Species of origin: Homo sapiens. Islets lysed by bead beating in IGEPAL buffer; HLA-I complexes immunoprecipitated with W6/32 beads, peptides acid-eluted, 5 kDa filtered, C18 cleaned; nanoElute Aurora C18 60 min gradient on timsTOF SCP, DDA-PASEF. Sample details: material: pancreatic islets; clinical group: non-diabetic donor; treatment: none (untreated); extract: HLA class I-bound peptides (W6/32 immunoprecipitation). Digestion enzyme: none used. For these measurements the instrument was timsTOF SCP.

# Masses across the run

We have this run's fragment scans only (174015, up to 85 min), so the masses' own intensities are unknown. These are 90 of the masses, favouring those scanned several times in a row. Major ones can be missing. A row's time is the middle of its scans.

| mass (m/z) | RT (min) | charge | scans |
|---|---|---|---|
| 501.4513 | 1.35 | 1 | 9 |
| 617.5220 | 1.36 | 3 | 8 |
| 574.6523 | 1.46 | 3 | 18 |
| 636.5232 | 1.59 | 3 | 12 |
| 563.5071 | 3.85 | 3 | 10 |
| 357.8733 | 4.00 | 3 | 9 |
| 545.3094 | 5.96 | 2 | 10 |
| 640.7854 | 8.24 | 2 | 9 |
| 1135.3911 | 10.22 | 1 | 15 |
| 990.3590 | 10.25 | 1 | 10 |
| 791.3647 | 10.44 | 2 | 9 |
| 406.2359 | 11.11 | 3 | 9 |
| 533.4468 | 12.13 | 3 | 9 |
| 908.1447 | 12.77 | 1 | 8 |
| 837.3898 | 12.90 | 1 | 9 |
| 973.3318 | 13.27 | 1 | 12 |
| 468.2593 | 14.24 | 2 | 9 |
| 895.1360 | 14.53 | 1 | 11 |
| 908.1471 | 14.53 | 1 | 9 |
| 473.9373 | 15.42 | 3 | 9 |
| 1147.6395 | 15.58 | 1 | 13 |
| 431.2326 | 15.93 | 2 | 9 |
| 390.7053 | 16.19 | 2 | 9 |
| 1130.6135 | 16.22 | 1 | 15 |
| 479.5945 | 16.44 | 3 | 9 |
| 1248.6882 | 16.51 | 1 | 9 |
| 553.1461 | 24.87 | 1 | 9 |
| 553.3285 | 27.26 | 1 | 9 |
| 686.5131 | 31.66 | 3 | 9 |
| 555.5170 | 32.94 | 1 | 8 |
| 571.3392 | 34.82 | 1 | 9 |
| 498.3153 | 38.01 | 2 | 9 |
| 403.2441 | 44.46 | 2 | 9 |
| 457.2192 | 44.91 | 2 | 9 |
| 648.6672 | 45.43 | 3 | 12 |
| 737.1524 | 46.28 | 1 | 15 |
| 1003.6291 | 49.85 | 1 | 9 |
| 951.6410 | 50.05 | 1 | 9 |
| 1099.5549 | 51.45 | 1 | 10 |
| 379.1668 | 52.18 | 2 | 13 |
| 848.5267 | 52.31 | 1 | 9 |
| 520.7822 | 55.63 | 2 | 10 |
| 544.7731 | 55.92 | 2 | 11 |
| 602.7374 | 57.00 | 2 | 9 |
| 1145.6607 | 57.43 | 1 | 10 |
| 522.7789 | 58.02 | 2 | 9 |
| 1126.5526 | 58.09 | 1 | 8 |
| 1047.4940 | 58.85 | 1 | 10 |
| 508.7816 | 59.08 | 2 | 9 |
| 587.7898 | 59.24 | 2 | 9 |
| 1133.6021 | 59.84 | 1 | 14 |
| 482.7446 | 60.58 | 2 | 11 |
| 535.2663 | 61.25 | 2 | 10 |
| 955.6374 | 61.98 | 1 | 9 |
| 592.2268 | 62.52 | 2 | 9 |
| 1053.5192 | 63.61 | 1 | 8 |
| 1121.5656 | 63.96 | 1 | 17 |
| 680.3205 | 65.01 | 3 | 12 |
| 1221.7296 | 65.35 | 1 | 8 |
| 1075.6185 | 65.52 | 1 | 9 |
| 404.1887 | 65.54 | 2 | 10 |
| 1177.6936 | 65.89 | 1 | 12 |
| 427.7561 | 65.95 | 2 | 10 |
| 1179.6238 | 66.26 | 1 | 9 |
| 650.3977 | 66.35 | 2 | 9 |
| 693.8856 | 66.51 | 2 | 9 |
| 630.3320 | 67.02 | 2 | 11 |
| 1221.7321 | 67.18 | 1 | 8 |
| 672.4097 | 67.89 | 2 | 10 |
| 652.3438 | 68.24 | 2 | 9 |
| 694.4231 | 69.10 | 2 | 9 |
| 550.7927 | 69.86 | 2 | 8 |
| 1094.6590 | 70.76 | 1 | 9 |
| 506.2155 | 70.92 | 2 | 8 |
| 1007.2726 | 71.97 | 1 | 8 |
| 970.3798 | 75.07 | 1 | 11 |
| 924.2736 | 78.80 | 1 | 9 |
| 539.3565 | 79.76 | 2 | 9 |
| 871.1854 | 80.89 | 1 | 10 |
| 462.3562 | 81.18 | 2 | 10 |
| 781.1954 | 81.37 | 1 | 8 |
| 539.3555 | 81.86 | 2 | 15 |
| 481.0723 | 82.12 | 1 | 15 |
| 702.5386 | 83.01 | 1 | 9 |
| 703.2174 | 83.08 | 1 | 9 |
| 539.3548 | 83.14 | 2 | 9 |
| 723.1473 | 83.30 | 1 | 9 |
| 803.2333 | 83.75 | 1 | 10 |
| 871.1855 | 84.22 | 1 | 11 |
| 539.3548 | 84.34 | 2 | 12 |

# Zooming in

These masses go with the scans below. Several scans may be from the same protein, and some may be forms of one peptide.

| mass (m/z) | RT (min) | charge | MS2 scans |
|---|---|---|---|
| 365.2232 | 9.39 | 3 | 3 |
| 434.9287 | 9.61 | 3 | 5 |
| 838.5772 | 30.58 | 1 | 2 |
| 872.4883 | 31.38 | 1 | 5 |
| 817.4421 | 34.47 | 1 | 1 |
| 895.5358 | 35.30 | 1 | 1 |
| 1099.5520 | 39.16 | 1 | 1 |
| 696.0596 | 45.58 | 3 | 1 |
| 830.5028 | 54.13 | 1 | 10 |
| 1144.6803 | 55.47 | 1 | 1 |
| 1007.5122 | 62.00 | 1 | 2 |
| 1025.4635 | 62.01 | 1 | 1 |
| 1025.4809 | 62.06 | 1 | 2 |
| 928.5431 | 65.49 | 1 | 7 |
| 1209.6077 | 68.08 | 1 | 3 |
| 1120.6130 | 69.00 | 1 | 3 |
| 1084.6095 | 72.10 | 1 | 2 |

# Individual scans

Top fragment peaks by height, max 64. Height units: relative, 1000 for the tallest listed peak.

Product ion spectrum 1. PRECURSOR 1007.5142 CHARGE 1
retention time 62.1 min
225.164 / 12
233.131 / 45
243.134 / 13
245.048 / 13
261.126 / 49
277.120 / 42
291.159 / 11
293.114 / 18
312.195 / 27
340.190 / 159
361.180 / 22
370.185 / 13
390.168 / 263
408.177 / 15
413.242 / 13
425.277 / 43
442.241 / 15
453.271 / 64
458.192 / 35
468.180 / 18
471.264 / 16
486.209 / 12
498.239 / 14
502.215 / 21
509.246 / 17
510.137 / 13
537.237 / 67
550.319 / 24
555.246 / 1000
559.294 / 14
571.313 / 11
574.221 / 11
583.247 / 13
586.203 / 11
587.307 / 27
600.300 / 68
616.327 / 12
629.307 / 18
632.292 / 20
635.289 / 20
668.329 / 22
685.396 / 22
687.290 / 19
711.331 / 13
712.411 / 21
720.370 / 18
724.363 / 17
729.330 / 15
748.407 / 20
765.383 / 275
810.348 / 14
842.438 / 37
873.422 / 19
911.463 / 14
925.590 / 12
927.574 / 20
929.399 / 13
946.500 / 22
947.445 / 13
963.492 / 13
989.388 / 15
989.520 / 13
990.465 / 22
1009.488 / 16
Peak annotations: y3 = 458.192; y4 = 555.246; y5 = 668.329; y6 = 765.383; b2 = 243.134; b3 = 340.190; b4 = 453.271; b5 = 550.319; b7 = 842.438; y2-H2O = 277.120; y4-H2O = 537.237; a3 = 312.195; a4 = 425.277; internal-PY-CO = 233.131; internal-PY = 261.126; internal-YE = 293.114; internal-PYE = 390.168; internal-PIPY = 471.264; internal-PIPYE = 600.300
Rank 1: LEPIPYEF
P(correct): 0.99
Other contenders: nothing close
Protein: Large ribosomal subunit protein eL21 (RPL21, P46778)

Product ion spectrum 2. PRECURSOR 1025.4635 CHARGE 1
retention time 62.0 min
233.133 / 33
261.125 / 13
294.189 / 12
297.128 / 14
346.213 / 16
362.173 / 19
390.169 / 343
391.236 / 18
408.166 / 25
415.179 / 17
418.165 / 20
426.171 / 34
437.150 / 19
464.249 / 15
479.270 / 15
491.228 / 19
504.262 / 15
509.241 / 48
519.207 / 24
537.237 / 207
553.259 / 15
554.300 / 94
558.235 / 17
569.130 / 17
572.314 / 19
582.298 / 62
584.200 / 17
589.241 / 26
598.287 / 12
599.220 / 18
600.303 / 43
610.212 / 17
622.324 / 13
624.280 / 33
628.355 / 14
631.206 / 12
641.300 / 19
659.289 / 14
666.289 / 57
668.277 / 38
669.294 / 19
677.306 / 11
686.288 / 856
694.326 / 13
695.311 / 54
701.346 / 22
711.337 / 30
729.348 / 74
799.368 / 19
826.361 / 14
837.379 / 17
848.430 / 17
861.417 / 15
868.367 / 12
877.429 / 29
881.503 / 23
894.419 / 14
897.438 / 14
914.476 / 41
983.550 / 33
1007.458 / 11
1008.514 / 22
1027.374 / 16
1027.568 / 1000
Peak annotations: y2 = 297.128; y3 = 426.171; y4 = 589.241; y5 = 686.288; y6 = 799.368; b5 = 600.303; b6 = 729.348; y3-H2O = 408.166; y5-H2O = 668.277; b5-H2O = 582.298; b6-H2O = 711.337; a5 = 572.314; a6 = 701.346; prec-H2O = 1007.458; internal-PYE = 390.169; internal-PYEF = 537.237
Rank 1: EPIPYEFM
P(correct): 0.99
Other contenders: nothing close
Protein: Large ribosomal subunit protein eL21 (RPL21, P46778)

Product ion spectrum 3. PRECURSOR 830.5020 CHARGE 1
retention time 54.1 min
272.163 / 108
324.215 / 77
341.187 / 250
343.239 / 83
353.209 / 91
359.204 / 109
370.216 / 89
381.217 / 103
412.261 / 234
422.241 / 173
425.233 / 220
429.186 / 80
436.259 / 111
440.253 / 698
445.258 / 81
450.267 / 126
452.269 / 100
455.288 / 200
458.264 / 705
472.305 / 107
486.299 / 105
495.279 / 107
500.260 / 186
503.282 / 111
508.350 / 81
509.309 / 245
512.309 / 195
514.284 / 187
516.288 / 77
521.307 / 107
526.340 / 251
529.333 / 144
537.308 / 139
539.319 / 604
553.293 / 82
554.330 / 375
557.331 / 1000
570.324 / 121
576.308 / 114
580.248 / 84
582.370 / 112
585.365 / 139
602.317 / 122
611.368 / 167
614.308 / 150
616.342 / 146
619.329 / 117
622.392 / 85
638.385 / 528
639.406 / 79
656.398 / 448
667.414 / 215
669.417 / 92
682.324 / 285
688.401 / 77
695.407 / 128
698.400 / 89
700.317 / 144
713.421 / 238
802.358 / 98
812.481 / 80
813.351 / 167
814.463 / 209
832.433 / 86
Peak annotations: y5 = 472.305; b3 = 272.163; b5 = 458.264; b6 = 557.331; b7 = 656.398; b8 = 713.421; b4-H2O = 341.187; b5-H2O = 440.253; b6-H2O = 539.319; b7-H2O = 638.385; b8-H2O = 695.407; a6 = 529.333; prec-H2O = 812.481
Rank 1: SLASVVVGV
P(correct): 0.95
Other contenders: nothing close
Protein: Solute carrier family 2, facilitated glucose transporter member 8 (SLC2A8, Q9NY64)

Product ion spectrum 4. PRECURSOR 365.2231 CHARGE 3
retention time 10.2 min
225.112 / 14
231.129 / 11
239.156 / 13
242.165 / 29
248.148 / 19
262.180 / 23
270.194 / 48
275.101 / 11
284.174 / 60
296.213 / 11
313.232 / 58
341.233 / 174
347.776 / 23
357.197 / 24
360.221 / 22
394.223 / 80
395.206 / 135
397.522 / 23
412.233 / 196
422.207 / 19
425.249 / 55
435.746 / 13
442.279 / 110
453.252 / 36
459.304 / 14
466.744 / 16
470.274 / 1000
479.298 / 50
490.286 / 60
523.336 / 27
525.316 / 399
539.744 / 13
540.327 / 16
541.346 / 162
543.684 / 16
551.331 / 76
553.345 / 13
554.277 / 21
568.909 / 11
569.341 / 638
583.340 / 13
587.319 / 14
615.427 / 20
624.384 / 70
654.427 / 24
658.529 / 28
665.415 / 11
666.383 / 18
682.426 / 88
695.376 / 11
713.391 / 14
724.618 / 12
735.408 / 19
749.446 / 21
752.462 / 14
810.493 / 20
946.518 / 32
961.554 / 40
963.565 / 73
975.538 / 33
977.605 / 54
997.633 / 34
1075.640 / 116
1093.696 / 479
Peak annotations: y2 = 284.174; y3 = 412.233; y4 = 525.316; y5 = 624.384; b2 = 270.194; b3 = 341.233; b4 = 470.274; b5 = 569.341; b6 = 682.426; b7 = 810.493; y3-H2O = 394.223; y3-NH3 = 395.206; y6-H2O = 735.408; b4-NH3 = 453.252; b5-H2O = 551.331; a3 = 313.232; a4 = 442.279; a5 = 541.346; a6 = 654.427
Rank 1: RLAEVIQKH
P(correct): 0.99
Other contenders: nothing close
Protein: Aldehyde dehydrogenase family 16 member A1 (ALDH16A1, Q8IZ83)

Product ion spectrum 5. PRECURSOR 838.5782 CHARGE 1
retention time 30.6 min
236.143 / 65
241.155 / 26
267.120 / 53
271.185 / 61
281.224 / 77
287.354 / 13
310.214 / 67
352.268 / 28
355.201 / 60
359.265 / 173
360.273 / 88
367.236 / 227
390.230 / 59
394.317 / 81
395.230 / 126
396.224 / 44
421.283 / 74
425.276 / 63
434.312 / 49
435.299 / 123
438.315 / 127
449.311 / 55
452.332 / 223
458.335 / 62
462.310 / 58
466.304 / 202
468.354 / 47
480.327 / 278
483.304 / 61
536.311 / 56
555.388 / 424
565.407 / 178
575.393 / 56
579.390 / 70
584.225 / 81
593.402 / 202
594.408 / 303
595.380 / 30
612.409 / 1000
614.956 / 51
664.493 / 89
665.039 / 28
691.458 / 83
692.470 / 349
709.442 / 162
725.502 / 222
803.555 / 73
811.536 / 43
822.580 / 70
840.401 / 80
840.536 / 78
Peak annotations: y3 = 359.265; y4 = 458.335; y5 = 555.388; y6 = 612.409; y7 = 725.502; b5 = 480.327; b6 = 593.402; b7 = 692.470; y6-NH3 = 595.380; b5-H2O = 462.310; b6-H2O = 575.393; a6 = 565.407; internal-PVL = 310.214; internal-LGPV = 367.236; y3 13C = 360.273
Rank 1: LLGPVLVK
P(correct): 0.99
Other contenders: nothing close
Protein: Prefoldin subunit 6 (PFDN6, O15212)

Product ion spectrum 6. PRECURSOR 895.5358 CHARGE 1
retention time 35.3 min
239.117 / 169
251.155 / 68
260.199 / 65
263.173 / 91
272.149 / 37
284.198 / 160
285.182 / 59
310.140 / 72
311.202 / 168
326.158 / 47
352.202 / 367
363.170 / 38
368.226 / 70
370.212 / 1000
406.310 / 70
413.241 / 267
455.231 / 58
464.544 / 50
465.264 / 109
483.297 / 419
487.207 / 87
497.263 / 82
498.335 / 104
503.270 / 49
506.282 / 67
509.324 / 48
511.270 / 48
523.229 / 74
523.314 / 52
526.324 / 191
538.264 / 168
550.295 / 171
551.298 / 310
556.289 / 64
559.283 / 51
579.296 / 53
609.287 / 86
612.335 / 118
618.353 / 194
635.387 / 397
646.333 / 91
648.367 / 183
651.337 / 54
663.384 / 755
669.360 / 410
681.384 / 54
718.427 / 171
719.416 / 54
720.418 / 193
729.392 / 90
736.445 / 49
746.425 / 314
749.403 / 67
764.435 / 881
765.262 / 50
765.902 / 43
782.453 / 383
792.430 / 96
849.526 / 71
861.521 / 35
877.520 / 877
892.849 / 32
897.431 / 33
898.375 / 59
Peak annotations: y3 = 370.212; y4 = 483.297; y5 = 612.335; y6 = 669.360; y7 = 782.453; b3 = 284.198; b4 = 413.241; b5 = 526.324; b6 = 663.384; b7 = 764.435; y3-H2O = 352.202; y6-H2O = 651.337; b7-H2O = 746.425; a5 = 498.335; a6 = 635.387; a7 = 736.445; prec-H2O = 877.520; internal-HT = 239.117; internal-LH = 251.155
Rank 1: LLGELHTL
P(correct): 0.99
Other contenders: nothing close
Protein: Pericentriolar material 1 protein (PCM1, Q15154)

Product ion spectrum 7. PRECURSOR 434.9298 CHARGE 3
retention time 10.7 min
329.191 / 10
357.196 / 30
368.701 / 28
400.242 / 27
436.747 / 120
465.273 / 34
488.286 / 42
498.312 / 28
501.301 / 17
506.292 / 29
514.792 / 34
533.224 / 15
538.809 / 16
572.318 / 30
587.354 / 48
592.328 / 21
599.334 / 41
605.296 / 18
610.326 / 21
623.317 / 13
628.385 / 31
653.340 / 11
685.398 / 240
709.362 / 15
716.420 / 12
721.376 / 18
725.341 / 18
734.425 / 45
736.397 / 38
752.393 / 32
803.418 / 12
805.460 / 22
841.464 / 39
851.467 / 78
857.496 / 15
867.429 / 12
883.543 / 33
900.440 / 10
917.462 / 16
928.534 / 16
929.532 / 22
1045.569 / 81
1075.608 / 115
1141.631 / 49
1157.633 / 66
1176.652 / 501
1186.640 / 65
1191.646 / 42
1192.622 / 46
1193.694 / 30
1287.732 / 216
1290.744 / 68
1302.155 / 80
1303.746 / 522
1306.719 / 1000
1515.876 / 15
Peak annotations: y4 = 488.286; y5 = 587.354; y6 = 734.425; y7 = 805.460; b4 = 498.312; b6 = 716.420; b8 = 929.532; b8^2+ = 465.273; b9-NH3^2+ = 506.292
Rank 1: RVNKAFVNVQK
P(correct): 0.90
Other contenders: nothing close
Protein: Ribosomal biogenesis factor (RBIS, Q8N0T1)

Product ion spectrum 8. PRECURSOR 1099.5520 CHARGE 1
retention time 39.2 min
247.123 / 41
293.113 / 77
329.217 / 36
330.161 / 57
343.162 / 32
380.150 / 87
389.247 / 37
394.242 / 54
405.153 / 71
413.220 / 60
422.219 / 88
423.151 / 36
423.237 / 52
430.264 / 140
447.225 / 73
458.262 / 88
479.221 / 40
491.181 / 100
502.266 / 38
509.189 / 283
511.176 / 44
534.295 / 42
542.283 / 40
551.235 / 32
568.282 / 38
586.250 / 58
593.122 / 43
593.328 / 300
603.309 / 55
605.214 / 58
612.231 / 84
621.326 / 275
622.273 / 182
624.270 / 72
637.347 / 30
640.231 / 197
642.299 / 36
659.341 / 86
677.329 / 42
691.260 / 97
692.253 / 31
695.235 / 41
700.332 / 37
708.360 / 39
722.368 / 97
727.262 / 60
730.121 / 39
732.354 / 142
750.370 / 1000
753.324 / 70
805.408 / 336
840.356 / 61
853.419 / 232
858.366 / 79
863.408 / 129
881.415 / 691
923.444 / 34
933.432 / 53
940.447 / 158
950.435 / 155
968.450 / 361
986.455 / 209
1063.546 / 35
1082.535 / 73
Peak annotations: y4 = 479.221; y5 = 642.299; y7 = 858.366; b3 = 329.217; b4 = 458.262; b5 = 621.326; b6 = 750.370; b7 = 881.415; b8 = 968.450; y5-H2O = 624.270; y6-H2O = 753.324; y7-H2O = 840.356; b5-H2O = 603.309; b6-H2O = 732.354; b7-H2O = 863.408; b8-H2O = 950.435; a4 = 430.264; a5 = 593.328; a6 = 722.368; a7 = 853.419; a8 = 940.447; prec-NH3 = 1082.535; internal-EY = 293.113; internal-SEY = 380.150; internal-SEYE = 509.189
Rank 1: KLSEYEMSI
P(correct): 0.98
Other contenders: nothing close
Protein: Outer mitochondrial transmembrane helix translocase (ATAD1, Q8NBU5)

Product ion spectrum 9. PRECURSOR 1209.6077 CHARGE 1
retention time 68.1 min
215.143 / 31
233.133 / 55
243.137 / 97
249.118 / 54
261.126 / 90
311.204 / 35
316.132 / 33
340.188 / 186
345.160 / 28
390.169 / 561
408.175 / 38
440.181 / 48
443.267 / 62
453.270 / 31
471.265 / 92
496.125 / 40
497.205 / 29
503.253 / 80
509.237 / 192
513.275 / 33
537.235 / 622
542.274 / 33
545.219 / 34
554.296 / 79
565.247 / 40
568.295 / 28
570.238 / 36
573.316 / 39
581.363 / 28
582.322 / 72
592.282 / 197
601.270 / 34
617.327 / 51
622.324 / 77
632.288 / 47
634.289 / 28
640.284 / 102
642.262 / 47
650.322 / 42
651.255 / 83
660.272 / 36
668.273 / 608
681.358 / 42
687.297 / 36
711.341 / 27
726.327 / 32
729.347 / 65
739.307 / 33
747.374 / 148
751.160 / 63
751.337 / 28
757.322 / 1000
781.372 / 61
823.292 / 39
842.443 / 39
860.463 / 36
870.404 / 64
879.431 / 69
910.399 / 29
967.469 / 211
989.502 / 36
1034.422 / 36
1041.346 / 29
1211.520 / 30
Relative to scan 1, the neutral mass is about 202.09 Da heavier. Recurring here: scan 1's b2, b3, b4 and b7. Shifted by that mass: that scan's y3 to 660.272 (y5 here), y4 to 757.322 (y6 here), y5 to 870.404 (y7 here), y6 to 967.469 (y8 here).
Peak annotations: y4 = 497.205; y5 = 660.272; y6 = 757.322; y7 = 870.404; y8 = 967.469; b2 = 243.137; b3 = 340.188; b4 = 453.270; b7 = 842.443; b8 = 989.502; y5-H2O = 642.262; y6-H2O = 739.307; a2 = 215.143; internal-PYE = 390.169; internal-YEF = 440.181; internal-PIPY = 471.265; internal-IPYE = 503.253; internal-PYEF = 537.235; internal-PYEFM = 668.273; internal-PIPYEF = 747.374
Rank 1: LEPIPYEFMA
P(correct): 0.99
Other contenders: nothing close
Protein: Large ribosomal subunit protein eL21 (RPL21, P46778)

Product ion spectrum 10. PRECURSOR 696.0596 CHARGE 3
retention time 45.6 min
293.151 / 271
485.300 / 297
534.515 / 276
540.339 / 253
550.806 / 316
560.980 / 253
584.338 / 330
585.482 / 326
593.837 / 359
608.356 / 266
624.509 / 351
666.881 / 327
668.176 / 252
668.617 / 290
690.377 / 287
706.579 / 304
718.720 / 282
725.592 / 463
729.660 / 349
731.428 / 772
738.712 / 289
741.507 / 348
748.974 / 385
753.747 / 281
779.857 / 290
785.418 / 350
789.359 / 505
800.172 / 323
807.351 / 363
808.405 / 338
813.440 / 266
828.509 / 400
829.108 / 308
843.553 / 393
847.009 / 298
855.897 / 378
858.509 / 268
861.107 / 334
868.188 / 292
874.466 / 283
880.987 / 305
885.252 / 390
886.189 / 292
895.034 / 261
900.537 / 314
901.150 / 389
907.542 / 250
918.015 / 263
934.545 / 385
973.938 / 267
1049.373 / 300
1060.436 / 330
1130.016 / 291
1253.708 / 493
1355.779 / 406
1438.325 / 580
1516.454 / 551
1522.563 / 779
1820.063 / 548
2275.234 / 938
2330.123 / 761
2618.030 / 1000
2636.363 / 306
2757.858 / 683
Peak annotations: none
Rank 1: none found

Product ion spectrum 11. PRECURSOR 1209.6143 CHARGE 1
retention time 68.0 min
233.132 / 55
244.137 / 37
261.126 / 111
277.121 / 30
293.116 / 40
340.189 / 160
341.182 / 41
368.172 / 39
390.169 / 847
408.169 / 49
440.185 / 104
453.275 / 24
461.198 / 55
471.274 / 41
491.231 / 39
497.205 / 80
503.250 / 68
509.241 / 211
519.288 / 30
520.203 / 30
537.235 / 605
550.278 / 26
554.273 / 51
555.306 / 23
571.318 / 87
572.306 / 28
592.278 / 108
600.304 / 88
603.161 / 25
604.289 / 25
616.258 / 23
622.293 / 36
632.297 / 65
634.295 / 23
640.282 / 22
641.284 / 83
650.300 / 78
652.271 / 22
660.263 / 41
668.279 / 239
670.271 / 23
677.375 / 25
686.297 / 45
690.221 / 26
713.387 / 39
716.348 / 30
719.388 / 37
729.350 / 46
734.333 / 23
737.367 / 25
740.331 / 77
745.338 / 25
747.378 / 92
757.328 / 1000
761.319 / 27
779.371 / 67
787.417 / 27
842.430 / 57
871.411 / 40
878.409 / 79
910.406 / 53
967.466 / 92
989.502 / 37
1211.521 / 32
Same precursor as scan 9 and at about the same time. Recurring here: scan 9's b3, b4, b7, b8, y4, y5, y6 and y8.
Peak annotations: y3 = 368.172; y4 = 497.205; y5 = 660.263; y6 = 757.328; y8 = 967.466; b3 = 340.189; b4 = 453.275; b6 = 713.387; b7 = 842.430; b8 = 989.502; internal-PYE = 390.169; internal-YEF = 440.185; internal-IPYE = 503.250; internal-PYEF = 537.235; internal-PIPYE = 600.304; internal-PYEFM = 668.279; internal-PIPYEF = 747.378
Rank 1: LEPIPYEFMA
P(correct): 0.90
Other contenders: nothing close
Protein: Large ribosomal subunit protein eL21 (RPL21, P46778)

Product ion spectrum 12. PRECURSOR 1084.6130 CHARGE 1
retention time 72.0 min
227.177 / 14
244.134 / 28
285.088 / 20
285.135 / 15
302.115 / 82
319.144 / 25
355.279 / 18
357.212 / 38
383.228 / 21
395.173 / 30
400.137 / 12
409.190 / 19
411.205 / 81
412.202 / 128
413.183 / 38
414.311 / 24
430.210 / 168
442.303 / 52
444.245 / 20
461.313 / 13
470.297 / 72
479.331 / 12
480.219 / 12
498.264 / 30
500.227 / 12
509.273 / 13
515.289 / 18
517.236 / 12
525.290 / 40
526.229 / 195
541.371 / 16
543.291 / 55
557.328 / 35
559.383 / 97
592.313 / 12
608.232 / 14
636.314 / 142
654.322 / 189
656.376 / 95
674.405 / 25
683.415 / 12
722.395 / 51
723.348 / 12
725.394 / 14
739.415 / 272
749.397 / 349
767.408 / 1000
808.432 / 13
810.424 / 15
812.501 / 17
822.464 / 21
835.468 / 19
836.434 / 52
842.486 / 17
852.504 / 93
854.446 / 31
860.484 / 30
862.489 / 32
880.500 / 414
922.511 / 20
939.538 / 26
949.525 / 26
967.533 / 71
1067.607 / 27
Peak annotations: y5 = 559.383; y6 = 674.405; y7 = 860.484; b3 = 411.205; b4 = 526.229; b5 = 654.322; b6 = 767.408; b7 = 880.500; b8 = 967.533; y5-H2O = 541.371; y7-H2O = 842.486; b5-H2O = 636.314; b6-H2O = 749.397; b7-H2O = 862.489; b8-H2O = 949.525; a6 = 739.415; a7 = 852.504; a8 = 939.538; internal-IL = 227.177; internal-WD = 302.115; internal-DKI = 357.212; internal-WDK = 430.210; internal-KILS = 442.303; internal-DKIL = 470.297; internal-IWDK = 543.291
Rank 1: [Gln->pyro-Glu]-QIWDKILSV
P(correct): 0.99
Other contenders: nothing close
Protein: Dehydrogenase/reductase SDR family member 2, mitochondrial (DHRS2, Q13268)

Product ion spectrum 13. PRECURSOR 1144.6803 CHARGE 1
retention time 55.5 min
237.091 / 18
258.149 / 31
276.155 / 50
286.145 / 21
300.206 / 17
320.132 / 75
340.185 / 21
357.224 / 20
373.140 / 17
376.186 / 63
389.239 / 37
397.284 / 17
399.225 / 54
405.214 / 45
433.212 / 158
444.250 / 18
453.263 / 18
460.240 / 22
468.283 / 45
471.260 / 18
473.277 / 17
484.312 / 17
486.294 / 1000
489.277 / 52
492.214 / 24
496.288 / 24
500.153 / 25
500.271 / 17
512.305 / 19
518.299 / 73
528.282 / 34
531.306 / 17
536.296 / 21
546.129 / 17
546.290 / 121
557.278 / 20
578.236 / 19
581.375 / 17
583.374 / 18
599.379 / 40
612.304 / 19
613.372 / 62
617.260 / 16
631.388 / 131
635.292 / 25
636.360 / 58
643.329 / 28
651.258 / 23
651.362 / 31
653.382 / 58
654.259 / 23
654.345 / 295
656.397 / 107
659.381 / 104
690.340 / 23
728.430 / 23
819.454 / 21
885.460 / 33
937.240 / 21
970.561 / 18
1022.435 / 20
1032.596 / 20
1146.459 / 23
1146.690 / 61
Peak annotations: y2 = 276.155; y3 = 389.239; y4 = 486.294; y5 = 599.379; y6 = 656.397; b4 = 489.277; b5 = 546.290; b6 = 659.381; y2-H2O = 258.149; y4-H2O = 468.283; y5-H2O = 581.375; b5-H2O = 528.282; a5 = 518.299; a6 = 631.388; internal-DGI = 286.145; internal-PLE = 340.185; internal-LFD = 376.186; internal-LFDG = 433.212
Rank 1: ILFDGIPLEK
P(correct): 0.99
Other contenders: nothing close
Protein: Methylmalonyl-CoA mutase, mitochondrial (MMUT, P22033)

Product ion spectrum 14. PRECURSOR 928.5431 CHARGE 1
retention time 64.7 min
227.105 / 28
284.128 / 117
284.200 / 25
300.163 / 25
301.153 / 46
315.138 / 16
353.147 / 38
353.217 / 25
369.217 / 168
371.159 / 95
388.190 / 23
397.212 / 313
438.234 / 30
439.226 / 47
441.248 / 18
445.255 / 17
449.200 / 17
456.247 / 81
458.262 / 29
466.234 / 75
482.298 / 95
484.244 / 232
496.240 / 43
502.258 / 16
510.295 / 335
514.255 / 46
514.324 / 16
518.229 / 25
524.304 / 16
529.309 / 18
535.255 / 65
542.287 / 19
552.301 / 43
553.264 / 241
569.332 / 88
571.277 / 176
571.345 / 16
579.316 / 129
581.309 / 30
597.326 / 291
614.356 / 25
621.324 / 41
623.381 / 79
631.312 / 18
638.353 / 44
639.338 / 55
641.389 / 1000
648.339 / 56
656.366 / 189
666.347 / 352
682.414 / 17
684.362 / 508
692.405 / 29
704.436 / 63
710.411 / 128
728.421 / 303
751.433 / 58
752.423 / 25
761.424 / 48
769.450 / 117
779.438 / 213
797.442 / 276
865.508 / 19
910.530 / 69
Peak annotations: y6 = 641.389; y7 = 728.421; b5 = 514.255; b6 = 571.277; b7 = 684.362; b8 = 797.442; y6-H2O = 623.381; y7-H2O = 710.411; b5-H2O = 496.240; b6-H2O = 553.264; b7-H2O = 666.347; b8-H2O = 779.438; a7 = 656.366; a8 = 769.450; prec-H2O = 910.530; internal-PE = 227.105; internal-PEG = 284.128; internal-GLL = 284.200; internal-SPEG = 371.159; internal-PEGL = 397.212; internal-PEGLL = 510.295
Rank 1: SLSPEGLLI
P(correct): 0.99
Other contenders: nothing close
Protein: Heat shock protein beta-8 (HSPB8, Q9UJY1)

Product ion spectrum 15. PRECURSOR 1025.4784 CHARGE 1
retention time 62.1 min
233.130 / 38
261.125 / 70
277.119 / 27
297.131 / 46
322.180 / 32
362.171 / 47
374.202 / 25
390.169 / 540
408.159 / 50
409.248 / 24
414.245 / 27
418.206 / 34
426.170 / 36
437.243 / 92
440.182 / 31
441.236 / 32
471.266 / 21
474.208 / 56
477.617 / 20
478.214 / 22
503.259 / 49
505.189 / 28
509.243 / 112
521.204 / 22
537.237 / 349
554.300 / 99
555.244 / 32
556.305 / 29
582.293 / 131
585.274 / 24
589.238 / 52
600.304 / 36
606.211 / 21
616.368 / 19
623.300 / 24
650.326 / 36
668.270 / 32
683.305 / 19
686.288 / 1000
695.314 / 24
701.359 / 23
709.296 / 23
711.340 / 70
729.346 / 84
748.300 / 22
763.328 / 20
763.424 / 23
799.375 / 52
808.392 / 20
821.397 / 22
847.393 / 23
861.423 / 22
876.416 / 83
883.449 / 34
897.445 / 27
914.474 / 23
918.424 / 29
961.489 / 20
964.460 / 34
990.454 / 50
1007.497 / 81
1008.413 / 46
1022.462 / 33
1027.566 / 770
The same precursor as scan 2 and at about the same time. The peaks in common include scan 2's b5, b6, y2, y3, y4, y5 and y6.
Peak annotations: y2 = 297.131; y3 = 426.170; y4 = 589.238; y5 = 686.288; y6 = 799.375; b4 = 437.243; b5 = 600.304; b6 = 729.346; b7 = 876.416; y3-H2O = 408.159; y5-H2O = 668.270; b5-H2O = 582.293; b6-H2O = 711.340; a4 = 409.248; a6 = 701.359; internal-PYE = 390.169; internal-YEF = 440.182; internal-PIPY = 471.266; internal-IPYE = 503.259; internal-PYEF = 537.237
Rank 1: EPIPYEFM
P(correct): 0.99
Other contenders: nothing close
Protein: Large ribosomal subunit protein eL21 (RPL21, P46778)

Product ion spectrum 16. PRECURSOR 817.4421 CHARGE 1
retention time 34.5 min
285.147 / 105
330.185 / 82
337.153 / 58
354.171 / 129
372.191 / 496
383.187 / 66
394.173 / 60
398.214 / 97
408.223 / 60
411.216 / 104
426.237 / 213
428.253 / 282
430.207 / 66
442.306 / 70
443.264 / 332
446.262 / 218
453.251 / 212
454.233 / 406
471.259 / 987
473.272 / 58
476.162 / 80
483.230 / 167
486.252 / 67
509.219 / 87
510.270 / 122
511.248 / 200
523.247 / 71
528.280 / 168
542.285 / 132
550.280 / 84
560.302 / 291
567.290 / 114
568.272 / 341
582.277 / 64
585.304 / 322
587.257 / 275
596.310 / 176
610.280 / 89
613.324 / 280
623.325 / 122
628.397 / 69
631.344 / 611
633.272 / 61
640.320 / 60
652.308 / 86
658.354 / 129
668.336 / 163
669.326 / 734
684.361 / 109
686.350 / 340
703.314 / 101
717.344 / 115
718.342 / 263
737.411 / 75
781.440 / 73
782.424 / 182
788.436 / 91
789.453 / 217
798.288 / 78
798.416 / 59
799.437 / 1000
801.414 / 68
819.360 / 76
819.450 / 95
Peak annotations: y5 = 446.262; y6 = 560.302; y7 = 631.344; b4 = 372.191; b5 = 471.259; b6 = 528.280; b7 = 585.304; b8 = 686.350; y5-H2O = 428.253; b5-H2O = 453.251; b5-NH3 = 454.233; b6-H2O = 510.270; b6-NH3 = 511.248; b7-H2O = 567.290; b7-NH3 = 568.272; b8-H2O = 668.336; b8-NH3 = 669.326; a5 = 443.264; a8 = 658.354; prec-H2O = 799.437
Rank 1: SVANVGGTL
P(correct): 0.99
Other contenders: nothing close
Protein: Acyl-coenzyme A thioesterase 1 (ACOT1, Q86TX2) (or a close relative)

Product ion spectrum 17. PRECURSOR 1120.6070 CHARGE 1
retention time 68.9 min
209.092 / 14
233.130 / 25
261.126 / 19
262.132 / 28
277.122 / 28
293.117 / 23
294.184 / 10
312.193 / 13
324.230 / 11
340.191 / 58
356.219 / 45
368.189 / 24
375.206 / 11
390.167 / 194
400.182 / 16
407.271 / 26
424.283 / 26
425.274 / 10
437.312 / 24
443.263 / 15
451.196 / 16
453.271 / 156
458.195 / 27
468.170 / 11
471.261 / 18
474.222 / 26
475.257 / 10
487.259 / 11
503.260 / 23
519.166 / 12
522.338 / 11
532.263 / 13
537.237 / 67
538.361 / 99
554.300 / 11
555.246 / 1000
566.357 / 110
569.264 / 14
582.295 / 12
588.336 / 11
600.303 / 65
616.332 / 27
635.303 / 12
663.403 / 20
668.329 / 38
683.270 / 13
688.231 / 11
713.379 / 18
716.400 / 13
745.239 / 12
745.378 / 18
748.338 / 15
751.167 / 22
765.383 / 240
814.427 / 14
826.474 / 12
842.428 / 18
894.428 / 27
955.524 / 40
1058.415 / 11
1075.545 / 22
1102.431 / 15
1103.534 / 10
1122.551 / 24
Against scan 1, this peptide measures about 113.09 Da heavier. Recurring here: that scan's y3, y4, y5 and y6. Moved by the same mass: that scan's b2 to 356.219 (b3 here), b3 to 453.271 (b4 here), b4 to 566.357 (b5 here), b5 to 663.403 (b6 here), b7 to 955.524 (b8 here).
Peak annotations: y3 = 458.195; y4 = 555.246; y5 = 668.329; y6 = 765.383; y7 = 894.428; b3 = 356.219; b4 = 453.271; b5 = 566.357; b6 = 663.403; b7 = 826.474; b8 = 955.524; y2-H2O = 277.122; y4-H2O = 537.237; a4 = 425.274; a5 = 538.361; internal-PY-CO = 233.130; internal-PY = 261.126; internal-YE = 293.117; internal-LEP = 340.191; internal-PYE = 390.167; internal-PIPY = 471.261; internal-PIPYE = 600.303
Rank 1: LLEPIPYEF
P(correct): 0.99
Other contenders: nothing close
Protein: Large ribosomal subunit protein eL21 (RPL21, P46778)

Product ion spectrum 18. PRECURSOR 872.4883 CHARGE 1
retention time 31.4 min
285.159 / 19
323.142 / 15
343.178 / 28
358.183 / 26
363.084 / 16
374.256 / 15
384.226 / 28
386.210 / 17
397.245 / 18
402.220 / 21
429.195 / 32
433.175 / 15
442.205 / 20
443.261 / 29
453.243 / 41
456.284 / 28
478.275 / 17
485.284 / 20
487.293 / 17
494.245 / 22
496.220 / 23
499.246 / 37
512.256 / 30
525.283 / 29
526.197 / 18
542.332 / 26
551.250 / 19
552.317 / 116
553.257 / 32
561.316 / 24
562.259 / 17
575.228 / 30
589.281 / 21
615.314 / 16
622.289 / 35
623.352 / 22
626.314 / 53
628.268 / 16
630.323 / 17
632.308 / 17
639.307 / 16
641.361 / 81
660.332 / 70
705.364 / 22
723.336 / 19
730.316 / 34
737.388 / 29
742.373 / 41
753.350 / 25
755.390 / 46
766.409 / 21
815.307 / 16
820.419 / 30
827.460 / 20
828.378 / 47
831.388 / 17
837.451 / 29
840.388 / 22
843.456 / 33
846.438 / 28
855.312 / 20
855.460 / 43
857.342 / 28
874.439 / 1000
Peak annotations: y4 = 402.220; y7 = 660.332; b4 = 384.226; b7 = 641.361; b8 = 755.390; y3-H2O = 285.159; b5-H2O = 453.243; b6-H2O = 552.317; b7-H2O = 623.352; b8-H2O = 737.388; prec-NH3 = 855.460
Rank 1: VINGSVANV
P(correct): 0.99
Other contenders: nothing close
Protein: Acyl-coenzyme A thioesterase 1 (ACOT1, Q86TX2) (or a close relative)

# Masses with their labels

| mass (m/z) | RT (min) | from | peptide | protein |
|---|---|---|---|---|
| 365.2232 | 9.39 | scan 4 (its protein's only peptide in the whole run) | RLAEVIQKH | ALDH16A1 (rests on one peptide) |
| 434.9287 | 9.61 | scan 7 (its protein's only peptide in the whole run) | RVNKAFVNVQK | RBIS (rests on one peptide) |
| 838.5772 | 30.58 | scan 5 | LLGPVLVK | PFDN6 |
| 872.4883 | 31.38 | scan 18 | VINGSVANV | ACOT1 (or a close relative) |
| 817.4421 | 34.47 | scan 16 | SVANVGGTL | ACOT1 (or a close relative) |
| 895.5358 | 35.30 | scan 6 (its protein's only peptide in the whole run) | LLGELHTL | PCM1 (rests on one peptide) |
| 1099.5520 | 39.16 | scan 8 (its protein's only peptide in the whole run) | KLSEYEMSI | ATAD1 (rests on one peptide) |
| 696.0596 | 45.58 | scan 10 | unknown | - |
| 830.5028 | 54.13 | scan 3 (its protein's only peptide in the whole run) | SLASVVVGV | SLC2A8 (rests on one peptide) |
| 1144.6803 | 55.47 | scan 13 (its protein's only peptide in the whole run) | ILFDGIPLEK | MMUT (rests on one peptide) |
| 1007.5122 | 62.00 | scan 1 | LEPIPYEF | RPL21 |
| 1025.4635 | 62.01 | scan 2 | EPIPYEFM | RPL21 |
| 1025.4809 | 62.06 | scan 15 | EPIPYEFM | RPL21 |
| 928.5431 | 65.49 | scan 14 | SLSPEGLLI | HSPB8 |
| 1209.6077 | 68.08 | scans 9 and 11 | LEPIPYEFMA | RPL21 |
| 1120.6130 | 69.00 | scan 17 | LLEPIPYEF | RPL21 |
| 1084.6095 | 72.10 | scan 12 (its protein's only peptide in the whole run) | [Gln->pyro-Glu]-QIWDKILSV | DHRS2 (rests on one peptide) |

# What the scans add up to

- Scans 1, 2, 9, 11, 15 and 17: 4 peptides of Large ribosomal subunit protein eL21 (RPL21, P46778). These scans cover residues 150-160 of its 160 residues.
- Scans 16 and 18: 2 peptides of Acyl-coenzyme A thioesterase 1 (ACOT1, Q86TX2). These scans cover residues 253-265 of its 421 residues. Each could also come from a close relative.